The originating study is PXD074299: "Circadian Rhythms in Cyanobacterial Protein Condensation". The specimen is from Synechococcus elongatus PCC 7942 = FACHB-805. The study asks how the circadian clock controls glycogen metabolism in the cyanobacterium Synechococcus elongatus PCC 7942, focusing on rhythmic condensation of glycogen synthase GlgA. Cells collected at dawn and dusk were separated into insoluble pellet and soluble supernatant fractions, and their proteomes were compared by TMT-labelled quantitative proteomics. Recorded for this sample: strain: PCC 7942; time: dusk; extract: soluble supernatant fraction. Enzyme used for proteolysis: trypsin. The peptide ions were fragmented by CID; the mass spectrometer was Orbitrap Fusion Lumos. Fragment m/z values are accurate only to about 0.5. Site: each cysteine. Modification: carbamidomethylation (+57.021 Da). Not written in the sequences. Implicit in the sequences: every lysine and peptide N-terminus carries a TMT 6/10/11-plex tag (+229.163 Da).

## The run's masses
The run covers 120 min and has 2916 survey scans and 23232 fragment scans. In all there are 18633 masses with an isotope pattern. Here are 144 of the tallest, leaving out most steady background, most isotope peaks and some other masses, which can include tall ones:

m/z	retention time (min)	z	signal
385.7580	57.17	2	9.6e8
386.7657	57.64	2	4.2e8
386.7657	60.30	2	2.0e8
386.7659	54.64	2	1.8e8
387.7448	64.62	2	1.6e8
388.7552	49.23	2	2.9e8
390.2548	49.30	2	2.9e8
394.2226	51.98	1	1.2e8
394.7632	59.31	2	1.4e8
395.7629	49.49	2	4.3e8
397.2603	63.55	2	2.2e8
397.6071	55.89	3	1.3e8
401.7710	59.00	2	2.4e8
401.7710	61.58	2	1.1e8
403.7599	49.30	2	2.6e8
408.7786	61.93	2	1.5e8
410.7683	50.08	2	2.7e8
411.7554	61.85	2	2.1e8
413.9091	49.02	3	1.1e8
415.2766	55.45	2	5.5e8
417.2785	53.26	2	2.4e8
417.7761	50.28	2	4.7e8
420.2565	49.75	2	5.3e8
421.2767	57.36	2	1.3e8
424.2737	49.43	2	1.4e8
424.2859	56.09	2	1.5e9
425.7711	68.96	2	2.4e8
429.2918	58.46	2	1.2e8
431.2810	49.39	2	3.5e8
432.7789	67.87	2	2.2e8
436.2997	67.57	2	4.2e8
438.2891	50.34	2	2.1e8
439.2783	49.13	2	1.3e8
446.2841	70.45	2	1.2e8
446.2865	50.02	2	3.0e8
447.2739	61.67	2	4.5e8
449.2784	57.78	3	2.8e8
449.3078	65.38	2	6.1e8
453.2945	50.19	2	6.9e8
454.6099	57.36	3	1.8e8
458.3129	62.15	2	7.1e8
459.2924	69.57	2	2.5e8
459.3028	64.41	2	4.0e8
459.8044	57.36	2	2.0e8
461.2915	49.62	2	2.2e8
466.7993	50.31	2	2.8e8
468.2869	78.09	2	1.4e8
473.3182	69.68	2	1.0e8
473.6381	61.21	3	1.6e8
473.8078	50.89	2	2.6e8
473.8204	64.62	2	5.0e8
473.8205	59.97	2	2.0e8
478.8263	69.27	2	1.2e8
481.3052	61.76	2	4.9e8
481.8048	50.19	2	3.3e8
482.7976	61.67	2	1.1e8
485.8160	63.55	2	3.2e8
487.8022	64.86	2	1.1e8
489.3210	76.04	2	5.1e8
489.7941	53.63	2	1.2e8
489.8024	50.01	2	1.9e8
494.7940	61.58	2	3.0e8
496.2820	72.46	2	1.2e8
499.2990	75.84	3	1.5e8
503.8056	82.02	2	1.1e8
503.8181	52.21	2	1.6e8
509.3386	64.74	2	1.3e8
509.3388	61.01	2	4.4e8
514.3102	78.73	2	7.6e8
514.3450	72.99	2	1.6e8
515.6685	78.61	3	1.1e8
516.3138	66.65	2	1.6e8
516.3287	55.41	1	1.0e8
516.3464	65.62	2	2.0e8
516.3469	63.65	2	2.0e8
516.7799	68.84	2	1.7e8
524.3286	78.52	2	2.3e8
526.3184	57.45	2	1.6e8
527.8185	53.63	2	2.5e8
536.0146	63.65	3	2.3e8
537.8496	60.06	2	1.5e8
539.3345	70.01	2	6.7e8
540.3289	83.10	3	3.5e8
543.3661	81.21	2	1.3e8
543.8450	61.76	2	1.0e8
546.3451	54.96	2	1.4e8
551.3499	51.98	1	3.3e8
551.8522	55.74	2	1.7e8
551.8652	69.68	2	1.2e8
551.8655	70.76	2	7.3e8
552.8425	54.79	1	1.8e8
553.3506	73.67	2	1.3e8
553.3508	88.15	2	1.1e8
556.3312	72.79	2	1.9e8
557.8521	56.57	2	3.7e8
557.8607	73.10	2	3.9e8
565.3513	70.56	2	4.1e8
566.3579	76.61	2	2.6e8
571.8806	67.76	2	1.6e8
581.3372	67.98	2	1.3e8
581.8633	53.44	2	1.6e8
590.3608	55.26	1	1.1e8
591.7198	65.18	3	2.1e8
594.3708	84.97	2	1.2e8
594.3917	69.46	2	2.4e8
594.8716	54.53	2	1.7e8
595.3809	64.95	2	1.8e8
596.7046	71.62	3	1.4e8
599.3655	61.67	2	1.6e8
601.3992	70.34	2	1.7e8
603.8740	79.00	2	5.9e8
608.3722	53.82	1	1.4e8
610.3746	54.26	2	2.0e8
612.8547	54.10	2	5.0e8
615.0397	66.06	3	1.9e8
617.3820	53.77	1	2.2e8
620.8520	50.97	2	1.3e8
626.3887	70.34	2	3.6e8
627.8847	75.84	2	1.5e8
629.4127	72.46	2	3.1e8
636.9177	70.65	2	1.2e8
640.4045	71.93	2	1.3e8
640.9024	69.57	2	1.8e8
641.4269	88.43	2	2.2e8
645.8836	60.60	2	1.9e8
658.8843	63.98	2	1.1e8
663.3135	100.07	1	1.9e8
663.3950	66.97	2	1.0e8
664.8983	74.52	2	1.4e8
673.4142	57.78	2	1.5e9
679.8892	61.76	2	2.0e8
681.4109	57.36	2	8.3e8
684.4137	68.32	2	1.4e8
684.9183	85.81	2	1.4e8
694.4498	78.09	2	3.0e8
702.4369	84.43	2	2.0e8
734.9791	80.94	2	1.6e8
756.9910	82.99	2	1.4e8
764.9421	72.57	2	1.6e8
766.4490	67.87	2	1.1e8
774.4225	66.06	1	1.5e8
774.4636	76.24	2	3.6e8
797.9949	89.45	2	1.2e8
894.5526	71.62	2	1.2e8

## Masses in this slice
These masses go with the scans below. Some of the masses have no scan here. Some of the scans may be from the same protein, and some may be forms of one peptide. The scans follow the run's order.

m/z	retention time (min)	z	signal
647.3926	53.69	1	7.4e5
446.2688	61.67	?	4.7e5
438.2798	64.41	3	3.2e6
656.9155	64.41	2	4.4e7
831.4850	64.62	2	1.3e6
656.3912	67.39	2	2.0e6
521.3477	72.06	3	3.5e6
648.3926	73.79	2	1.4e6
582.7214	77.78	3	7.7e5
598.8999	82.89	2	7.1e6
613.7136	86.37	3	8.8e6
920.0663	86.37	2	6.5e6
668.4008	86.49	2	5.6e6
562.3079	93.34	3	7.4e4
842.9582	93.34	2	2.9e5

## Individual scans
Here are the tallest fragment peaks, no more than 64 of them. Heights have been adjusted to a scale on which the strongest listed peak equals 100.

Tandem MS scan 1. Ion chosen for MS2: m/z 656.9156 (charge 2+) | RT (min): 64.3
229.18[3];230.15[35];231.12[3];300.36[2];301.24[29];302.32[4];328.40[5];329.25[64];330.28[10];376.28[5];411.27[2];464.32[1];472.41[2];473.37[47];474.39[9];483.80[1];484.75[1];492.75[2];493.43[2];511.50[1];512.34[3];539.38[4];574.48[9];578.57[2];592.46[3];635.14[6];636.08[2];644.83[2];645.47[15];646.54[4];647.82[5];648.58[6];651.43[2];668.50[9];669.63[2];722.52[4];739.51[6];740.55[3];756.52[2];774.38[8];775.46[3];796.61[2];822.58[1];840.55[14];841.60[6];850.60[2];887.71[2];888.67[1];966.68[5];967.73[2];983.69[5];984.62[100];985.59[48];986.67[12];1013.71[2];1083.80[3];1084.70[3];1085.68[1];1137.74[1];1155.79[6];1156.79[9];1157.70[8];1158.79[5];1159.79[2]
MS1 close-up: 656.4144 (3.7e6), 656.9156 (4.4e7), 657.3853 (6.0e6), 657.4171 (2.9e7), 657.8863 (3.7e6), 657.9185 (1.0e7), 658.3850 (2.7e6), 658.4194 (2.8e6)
Potential peptides: {"VPLEATPK": 0.99}
Protein: Methylase involved in ubiquinone/menaquinone biosynthesis-like (Synpcc7942_0046, Q31S91)
Ions assigned: 984.62 = y7; 329.25 = b1; 985.59 = y7 isotope; 473.37 = y2; 301.24 = a1; 645.47 = y4; 840.55 = b6; 474.39 = y2 isotope; 574.48 = y3; 668.50 = b4; 774.38 = y5; 841.60 = b6 isotope; 739.51 = b5; 376.28 = y1; 966.68 = y7-H2O; 646.54 = y4 isotope; 539.38 = b3; 740.55 = b5 isotope; 775.46 = y5 isotope; 669.63 = b4 isotope; 492.75 = y7(2+); 967.73 = y7-H2O isotope

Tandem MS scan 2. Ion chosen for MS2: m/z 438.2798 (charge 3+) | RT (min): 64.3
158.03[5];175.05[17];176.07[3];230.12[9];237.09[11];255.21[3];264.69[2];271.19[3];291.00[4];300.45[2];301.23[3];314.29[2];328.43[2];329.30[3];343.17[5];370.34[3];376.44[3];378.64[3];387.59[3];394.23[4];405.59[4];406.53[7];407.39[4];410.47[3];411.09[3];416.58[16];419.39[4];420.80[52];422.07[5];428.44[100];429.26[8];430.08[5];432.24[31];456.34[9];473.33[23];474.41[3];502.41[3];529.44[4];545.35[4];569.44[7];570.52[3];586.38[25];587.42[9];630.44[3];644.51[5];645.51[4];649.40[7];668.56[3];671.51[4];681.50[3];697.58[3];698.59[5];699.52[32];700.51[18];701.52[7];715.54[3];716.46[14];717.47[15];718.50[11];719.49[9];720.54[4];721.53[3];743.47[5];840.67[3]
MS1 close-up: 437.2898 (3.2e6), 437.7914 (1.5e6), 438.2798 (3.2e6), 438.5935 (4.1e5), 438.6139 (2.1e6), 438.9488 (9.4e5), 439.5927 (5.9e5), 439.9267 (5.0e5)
Same neutral mass as scan 1, at another charge and at about the same time. The peaks in common include scan 1's b1, b4 and y2.
Potential peptides: {"VPLEATPK": 0.90}
Protein: Methylase involved in ubiquinone/menaquinone biosynthesis-like (Synpcc7942_0046, Q31S91)
Ions assigned: 420.80 = b6(2+); 432.24 = prec-H2O(3+); 473.33 = y2; 237.09 = y2(2+); 456.34 = y2-NH3; 329.30 = b1; 668.56 = b4; 301.23 = a1; 474.41 = y2 isotope

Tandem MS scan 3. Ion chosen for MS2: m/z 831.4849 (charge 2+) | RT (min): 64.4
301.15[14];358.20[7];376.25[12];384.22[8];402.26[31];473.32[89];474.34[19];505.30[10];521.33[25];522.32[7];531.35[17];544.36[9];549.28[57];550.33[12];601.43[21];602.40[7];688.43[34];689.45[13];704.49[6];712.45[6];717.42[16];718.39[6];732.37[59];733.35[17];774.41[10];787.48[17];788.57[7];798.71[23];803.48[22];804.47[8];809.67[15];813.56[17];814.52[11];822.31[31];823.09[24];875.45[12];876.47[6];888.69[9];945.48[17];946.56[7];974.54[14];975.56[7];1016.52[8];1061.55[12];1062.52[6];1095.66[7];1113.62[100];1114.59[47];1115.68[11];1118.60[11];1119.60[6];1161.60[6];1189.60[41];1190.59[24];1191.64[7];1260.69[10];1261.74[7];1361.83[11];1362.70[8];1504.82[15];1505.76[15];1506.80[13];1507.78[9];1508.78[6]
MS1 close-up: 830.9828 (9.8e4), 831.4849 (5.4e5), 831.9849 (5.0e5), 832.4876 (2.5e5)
Potential peptides: {"ATFPAGTVSGAPK": 0.99}
Protein: Anthranilate synthase component 1 (Synpcc7942_1003, Q31PI6)
Ions assigned: 1113.62 = y10; 473.32 = y2; 549.28 = b3; 1114.59 = y10 isotope; 1189.60 = b11; 688.43 = y5; 822.31 = prec-H2O(2+); 402.26 = b2; 521.33 = a3; 1190.59 = b11 isotope; 601.43 = y4; 474.34 = y2 isotope; 787.48 = y6; 945.48 = y8; 531.35 = b3-H2O; 717.42 = b5; 301.15 = b1; 974.54 = b8; 1061.55 = b9; 875.45 = b7; 376.25 = y1; 550.33 = b3 isotope; 1361.83 = y12; 1118.60 = b10; 1260.69 = y11; 774.41 = b6; 544.36 = y3; 1016.52 = y9; 384.22 = b2-H2O; 1362.70 = y12 isotope; 1261.74 = y11 isotope; 788.57 = y6 isotope; 602.40 = y4 isotope; 358.20 = y1-H2O; 975.56 = b8 isotope; 1095.66 = y10-H2O; 1062.52 = b9 isotope; 1161.60 = a11; 876.47 = b7 isotope; 718.39 = b5 isotope; 1119.60 = b10 isotope

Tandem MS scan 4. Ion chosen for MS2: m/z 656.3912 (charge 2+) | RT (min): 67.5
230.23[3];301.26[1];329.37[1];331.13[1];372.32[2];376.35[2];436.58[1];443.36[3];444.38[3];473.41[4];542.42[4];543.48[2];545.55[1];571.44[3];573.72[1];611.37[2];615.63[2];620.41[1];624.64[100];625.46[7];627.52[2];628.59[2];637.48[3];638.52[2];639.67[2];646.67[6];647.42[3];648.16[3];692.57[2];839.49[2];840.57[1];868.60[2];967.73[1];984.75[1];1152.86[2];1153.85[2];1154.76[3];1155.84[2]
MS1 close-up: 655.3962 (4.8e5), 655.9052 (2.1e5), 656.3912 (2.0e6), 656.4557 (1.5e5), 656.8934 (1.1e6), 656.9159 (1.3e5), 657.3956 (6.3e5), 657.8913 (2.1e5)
Potential peptides: {"TITFM[Oxidation]PK": 0.90}
Protein: Glutamine synthetase (Synpcc7942_2156, Q31L83)
Ions assigned: 473.41 = y2; 839.49 = b5; 376.35 = y1; 840.57 = b5 isotope; 620.41 = y3

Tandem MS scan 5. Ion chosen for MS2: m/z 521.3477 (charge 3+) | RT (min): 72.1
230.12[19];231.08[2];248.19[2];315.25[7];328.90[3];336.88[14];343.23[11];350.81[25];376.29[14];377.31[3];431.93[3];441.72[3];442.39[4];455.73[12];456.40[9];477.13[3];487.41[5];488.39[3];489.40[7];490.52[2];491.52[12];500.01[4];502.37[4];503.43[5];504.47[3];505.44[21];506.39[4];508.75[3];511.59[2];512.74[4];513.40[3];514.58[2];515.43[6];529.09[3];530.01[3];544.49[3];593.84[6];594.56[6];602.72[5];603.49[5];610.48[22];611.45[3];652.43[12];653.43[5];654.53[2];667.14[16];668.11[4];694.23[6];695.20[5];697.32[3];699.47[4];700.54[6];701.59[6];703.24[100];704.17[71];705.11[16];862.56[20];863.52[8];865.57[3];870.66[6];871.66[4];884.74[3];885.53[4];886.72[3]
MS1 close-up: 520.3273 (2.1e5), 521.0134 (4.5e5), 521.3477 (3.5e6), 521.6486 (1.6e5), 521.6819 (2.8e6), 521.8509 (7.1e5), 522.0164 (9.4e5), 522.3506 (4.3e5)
Potential peptides: {"IKPLFEK": 0.95}
Protein: Methylase involved in ubiquinone/menaquinone biosynthesis-like (Synpcc7942_0046, Q31S91)
Ions assigned: 350.81 = b2(2+); 610.48 = y6(2+); 505.44 = y2; 862.56 = y5; 376.29 = y1; 455.73 = b4(2+); 652.43 = y3; 343.23 = b1; 863.52 = y5 isotope; 315.25 = a1; 700.54 = b2; 653.43 = y3 isotope; 506.39 = y2 isotope; 431.93 = y5(2+); 377.31 = y1 isotope

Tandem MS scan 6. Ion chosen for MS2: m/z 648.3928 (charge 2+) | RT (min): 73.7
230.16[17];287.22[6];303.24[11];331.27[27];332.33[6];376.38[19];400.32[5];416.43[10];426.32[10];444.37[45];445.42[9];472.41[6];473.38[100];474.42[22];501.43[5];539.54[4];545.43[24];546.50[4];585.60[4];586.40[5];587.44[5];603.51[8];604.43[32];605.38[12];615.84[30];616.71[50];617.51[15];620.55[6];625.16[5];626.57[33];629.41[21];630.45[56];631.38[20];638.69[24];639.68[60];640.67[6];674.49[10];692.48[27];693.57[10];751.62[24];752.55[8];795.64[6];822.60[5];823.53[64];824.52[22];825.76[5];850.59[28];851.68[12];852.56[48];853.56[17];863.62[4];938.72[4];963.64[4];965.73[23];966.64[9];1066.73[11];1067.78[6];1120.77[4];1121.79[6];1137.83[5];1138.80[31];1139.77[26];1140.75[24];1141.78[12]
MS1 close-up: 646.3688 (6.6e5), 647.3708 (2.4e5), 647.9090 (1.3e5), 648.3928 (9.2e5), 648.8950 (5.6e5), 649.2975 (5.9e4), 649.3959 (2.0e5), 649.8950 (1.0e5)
Against scan 4, this peptide measures about 16.00 Da lighter. Recurring here: that scan's y1 and y2. Shifted by that mass: that scan's b5 to 823.53, y3 to 604.43.
Potential peptides: {"TITFMPK": 0.99}
Protein: Glutamine synthetase (Synpcc7942_2156, Q31L83)
Ions assigned: 473.38 = y2; 823.53 = b5; 639.68 = prec-H2O(2+); 852.56 = y5; 444.37 = b2; 604.43 = y3; 692.48 = b4; 331.27 = b1; 751.62 = y4; 545.43 = b3; 965.73 = y6; 824.52 = b5 isotope; 474.42 = y2 isotope; 376.38 = y1; 853.56 = y5 isotope; 605.38 = y3 isotope; 303.24 = a1; 674.49 = b4-H2O; 416.43 = a2; 426.32 = b2-H2O; 693.57 = b4 isotope; 445.42 = b2 isotope; 966.64 = y6 isotope; 752.55 = y4 isotope; 586.40 = y3-H2O; 546.50 = b3 isotope

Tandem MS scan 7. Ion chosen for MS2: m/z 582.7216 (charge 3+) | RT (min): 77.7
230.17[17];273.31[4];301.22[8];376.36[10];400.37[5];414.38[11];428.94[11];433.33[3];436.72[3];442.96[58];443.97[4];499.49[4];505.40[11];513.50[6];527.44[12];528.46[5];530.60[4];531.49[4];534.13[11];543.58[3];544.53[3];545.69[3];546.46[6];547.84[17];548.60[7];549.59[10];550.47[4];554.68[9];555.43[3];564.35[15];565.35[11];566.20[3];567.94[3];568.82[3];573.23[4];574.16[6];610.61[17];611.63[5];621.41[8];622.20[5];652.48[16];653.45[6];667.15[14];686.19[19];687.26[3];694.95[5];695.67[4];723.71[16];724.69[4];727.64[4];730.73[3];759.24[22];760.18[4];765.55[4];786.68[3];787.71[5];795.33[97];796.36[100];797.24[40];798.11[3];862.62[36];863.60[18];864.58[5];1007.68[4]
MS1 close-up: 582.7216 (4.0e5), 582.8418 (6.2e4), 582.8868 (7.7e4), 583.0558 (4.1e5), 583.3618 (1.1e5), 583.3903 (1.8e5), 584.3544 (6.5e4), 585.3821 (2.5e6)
Against scan 5, this peptide measures about 184.12 Da heavier. Shared peaks include that scan's y1, y2, y3, y5 and y6(2+). Shifted by that mass, divided by the ion's charge: scan 5's b1 to 527.44 (b3 here), b2(2+) to 442.96 (b4(2+) here), b4(2+) to 547.84 (b6(2+) here).
Potential peptides: {"ALIKPLFEK": 0.99}
Protein: Methylase involved in ubiquinone/menaquinone biosynthesis-like (Synpcc7942_0046, Q31S91)
Ions assigned: 442.96 = b4(2+); 862.62 = y5; 686.19 = b8(2+); 863.60 = y5 isotope; 610.61 = y6(2+); 547.84 = b6(2+); 723.71 = y8(2+); 652.48 = y3; 667.15 = y7(2+); 527.44 = b3; 414.38 = b2; 505.40 = y2; 376.36 = y1; 301.22 = b1; 653.45 = y3 isotope; 528.46 = b3 isotope; 765.55 = y4; 273.31 = a1; 499.49 = a3

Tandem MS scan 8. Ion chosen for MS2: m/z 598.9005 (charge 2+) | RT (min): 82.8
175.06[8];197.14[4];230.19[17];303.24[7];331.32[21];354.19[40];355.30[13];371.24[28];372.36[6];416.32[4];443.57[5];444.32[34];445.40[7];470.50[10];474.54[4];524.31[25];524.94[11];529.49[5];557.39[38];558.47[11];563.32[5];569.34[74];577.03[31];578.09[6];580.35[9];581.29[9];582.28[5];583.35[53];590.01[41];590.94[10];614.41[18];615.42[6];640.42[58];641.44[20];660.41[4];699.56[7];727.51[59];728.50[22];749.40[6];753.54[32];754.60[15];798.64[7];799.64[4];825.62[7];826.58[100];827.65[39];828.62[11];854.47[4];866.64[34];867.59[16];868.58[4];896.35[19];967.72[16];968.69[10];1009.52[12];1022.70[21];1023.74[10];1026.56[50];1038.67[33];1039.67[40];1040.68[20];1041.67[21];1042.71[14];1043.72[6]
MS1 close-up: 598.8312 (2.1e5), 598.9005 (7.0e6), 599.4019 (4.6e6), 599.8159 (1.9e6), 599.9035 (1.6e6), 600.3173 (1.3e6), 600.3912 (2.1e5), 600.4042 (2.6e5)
Potential peptides: {"TLLGLVPVR": 0.99}
Protein: ATPase (Synpcc7942_0815, Q31Q22)
Ions assigned: 826.58 = b6; 727.51 = b5; 640.42 = y6; 583.35 = y5; 590.01 = prec-H2O(2+); 354.19 = y3-NH3; 827.65 = b6 isotope; 557.39 = b3; 866.64 = y8; 444.32 = b2; 753.54 = y7; 371.24 = y3; 728.50 = b5 isotope; 331.32 = b1; 1022.70 = b8; 641.44 = y6 isotope; 614.41 = b4; 867.59 = y8 isotope; 754.60 = y7 isotope; 355.30 = y3-NH3 isotope; 558.47 = b3 isotope; 1023.74 = b8 isotope; 175.06 = y1; 798.64 = a6; 699.56 = a5; 445.40 = b2 isotope; 303.24 = a1; 615.42 = b4 isotope; 372.36 = y3 isotope; 529.49 = a3; 416.32 = a2

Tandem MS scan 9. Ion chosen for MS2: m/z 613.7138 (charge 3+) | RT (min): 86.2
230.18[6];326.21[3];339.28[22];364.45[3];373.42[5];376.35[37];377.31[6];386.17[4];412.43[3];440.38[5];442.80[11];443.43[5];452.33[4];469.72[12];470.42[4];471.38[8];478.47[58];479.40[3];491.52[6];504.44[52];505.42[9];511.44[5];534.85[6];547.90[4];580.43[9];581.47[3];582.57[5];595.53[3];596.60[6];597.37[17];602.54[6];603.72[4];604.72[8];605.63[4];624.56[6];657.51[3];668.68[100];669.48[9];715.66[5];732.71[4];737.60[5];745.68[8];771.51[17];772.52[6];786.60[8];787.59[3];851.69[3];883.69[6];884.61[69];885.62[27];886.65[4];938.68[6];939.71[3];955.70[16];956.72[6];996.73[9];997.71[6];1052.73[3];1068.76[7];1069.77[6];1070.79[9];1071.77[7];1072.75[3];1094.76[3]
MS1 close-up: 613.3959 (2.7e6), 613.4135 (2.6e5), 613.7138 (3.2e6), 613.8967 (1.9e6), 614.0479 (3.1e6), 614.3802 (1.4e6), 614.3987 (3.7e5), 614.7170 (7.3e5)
Potential peptides: {"AAVWNLPLQLQK": 0.99}
Protein: Methylase involved in ubiquinone/menaquinone biosynthesis-like (Synpcc7942_0046, Q31S91)
Ions assigned: 668.68 = b10(2+); 884.61 = b6; 478.47 = y6(2+); 504.44 = y2; 376.35 = y1; 885.62 = b6 isotope; 771.51 = b5; 955.70 = y6; 442.80 = b6(2+); 505.42 = y2 isotope; 745.68 = y4; 471.38 = b3; 1068.76 = y7; 938.68 = y6-NH3; 377.31 = y1 isotope; 956.72 = y6 isotope; 772.52 = b5 isotope; 1069.77 = y7 isotope; 443.43 = a3; 547.90 = b8(2+); 1094.76 = b8; 657.51 = b4; 939.71 = y6-NH3 isotope

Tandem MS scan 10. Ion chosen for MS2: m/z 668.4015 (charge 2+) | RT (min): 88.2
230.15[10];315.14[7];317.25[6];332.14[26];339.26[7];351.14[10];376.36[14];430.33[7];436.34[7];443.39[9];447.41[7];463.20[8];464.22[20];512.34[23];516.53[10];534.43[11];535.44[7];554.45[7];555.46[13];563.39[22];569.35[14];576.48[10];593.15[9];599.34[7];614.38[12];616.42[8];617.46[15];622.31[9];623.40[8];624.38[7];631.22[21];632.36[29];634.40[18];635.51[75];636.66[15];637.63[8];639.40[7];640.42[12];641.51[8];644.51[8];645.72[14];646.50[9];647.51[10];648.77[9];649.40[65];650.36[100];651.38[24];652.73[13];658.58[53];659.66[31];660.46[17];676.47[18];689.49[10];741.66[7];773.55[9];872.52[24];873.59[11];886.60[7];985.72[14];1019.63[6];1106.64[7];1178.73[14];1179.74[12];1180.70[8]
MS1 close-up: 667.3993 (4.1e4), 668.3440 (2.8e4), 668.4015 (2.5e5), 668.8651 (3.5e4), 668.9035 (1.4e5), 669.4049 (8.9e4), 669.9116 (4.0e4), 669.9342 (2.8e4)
Potential peptides: {"SFVLPLQFR": 0.98}
Protein: Uncharacterized protein (Synpcc7942_0757, Q31Q80)
Ions assigned: 872.52 = y7; 563.39 = b3 or y4; 464.22 = b2; 676.47 = b4; 660.46 = y5; 873.59 = y7 isotope; 773.55 = y6 or b5; 436.34 = a2; 886.60 = b6; 1019.63 = y8; 317.25 = b1

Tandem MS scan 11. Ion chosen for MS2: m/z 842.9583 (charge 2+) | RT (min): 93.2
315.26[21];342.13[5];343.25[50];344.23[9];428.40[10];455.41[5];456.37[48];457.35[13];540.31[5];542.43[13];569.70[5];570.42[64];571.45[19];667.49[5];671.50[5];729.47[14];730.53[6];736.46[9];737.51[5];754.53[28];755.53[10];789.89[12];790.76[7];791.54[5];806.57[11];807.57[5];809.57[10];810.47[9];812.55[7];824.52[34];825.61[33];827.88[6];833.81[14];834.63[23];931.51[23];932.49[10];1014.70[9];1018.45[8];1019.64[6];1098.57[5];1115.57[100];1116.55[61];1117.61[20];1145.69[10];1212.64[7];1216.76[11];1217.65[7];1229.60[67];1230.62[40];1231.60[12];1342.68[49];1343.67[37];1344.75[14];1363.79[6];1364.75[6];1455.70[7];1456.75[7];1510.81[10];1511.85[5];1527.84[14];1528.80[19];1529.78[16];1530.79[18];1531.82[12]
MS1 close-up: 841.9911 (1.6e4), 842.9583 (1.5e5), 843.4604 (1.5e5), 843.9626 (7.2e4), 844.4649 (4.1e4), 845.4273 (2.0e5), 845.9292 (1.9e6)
Potential peptides: {"LINPSPYMAFFR": 0.99}
Protein: Anthranilate synthase component 1 (Synpcc7942_1003, Q31PI6)
Ions assigned: 1115.57 = y9; 1229.60 = y10; 570.42 = b3; 1116.55 = y9 isotope; 343.25 = b1; 1342.68 = y11; 456.37 = b2; 1230.62 = y10 isotope; 1343.67 = y11 isotope; 754.53 = b5; 931.51 = y7; 315.26 = a1; 571.45 = b3 isotope; 833.81 = prec-H2O(2+); 457.35 = b2 isotope; 542.43 = a3; 1216.76 = b9; 932.49 = y7 isotope; 1510.81 = b11; 755.53 = b5 isotope; 428.40 = a2; 1145.69 = b8; 1014.70 = b7; 736.46 = b5-H2O; 1018.45 = y8; 1212.64 = y10-NH3; 1217.65 = b9 isotope; 1019.64 = y8 isotope; 1363.79 = b10; 1364.75 = b10 isotope; 540.31 = y4; 1098.57 = y9-NH3; 667.49 = b4; 671.50 = y5; 1511.85 = b11 isotope

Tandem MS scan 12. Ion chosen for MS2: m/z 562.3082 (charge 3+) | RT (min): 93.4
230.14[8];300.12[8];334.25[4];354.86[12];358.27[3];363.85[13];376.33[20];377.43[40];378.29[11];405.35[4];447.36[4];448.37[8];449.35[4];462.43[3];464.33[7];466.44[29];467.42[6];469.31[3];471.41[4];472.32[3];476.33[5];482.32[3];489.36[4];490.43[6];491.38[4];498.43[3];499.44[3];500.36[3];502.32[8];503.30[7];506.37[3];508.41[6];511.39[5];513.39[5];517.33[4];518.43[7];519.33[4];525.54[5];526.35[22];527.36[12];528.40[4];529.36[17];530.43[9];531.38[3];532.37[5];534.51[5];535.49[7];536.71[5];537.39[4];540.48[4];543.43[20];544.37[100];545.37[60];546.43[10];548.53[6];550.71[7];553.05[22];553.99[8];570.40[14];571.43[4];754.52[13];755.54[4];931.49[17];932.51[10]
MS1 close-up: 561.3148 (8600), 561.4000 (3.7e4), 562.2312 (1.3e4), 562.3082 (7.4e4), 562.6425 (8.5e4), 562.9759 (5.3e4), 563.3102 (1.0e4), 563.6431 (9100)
Same neutral mass as scan 11, at another charge and at about the same time. Recurring here: that scan's b3, b5 and y7.
Potential peptides: {"LINPSPYMAFFR": 0.90}
Protein: Anthranilate synthase component 1 (Synpcc7942_1003, Q31PI6)
Ions assigned: 466.44 = y7(2+); 931.49 = y7; 570.40 = b3; 754.52 = b5; 932.51 = y7 isotope; 755.54 = b5 isotope; 571.43 = b3 isotope; 469.31 = y3

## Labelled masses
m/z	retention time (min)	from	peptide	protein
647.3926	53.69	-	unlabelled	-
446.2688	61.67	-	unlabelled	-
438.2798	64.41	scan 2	VPLEATPK	Methylase involved in ubiquinone/menaquinone biosynthesis-like (Q31S91)
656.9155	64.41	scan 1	VPLEATPK	Methylase involved in ubiquinone/menaquinone biosynthesis-like (Q31S91)
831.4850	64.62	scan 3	ATFPAGTVSGAPK	Anthranilate synthase component 1 (Q31PI6)
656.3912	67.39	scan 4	TITFM[Oxidation]PK	Glutamine synthetase (Q31L83)
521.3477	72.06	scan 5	IKPLFEK	Methylase involved in ubiquinone/menaquinone biosynthesis-like (Q31S91)
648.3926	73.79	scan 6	TITFMPK	Glutamine synthetase (Q31L83)
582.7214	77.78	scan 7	ALIKPLFEK	Methylase involved in ubiquinone/menaquinone biosynthesis-like (Q31S91)
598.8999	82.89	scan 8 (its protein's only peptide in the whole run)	TLLGLVPVR	ATPase (Q31Q22) (rests on one peptide)
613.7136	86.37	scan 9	AAVWNLPLQLQK	Methylase involved in ubiquinone/menaquinone biosynthesis-like (Q31S91)
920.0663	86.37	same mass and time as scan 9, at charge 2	AAVWNLPLQLQK	Methylase involved in ubiquinone/menaquinone biosynthesis-like (Q31S91)
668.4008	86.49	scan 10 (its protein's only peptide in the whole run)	SFVLPLQFR	Uncharacterized protein (Q31Q80) (rests on one peptide)
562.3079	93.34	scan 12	LINPSPYMAFFR	Anthranilate synthase component 1 (Q31PI6)
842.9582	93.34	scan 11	LINPSPYMAFFR	Anthranilate synthase component 1 (Q31PI6)

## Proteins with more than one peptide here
- Scans 1, 2, 5, 7 and 9: 4 peptides of Methylase involved in ubiquinone/menaquinone biosynthesis-like (Synpcc7942_0046, Q31S91). These scans cover residues 24-31, 211-222 and 387-395 of its 447 residues.
- Scans 3, 11 and 12: 2 peptides of Anthranilate synthase component 1 (Synpcc7942_1003, Q31PI6). These scans cover residues 277-288 and 409-421 of its 517 residues.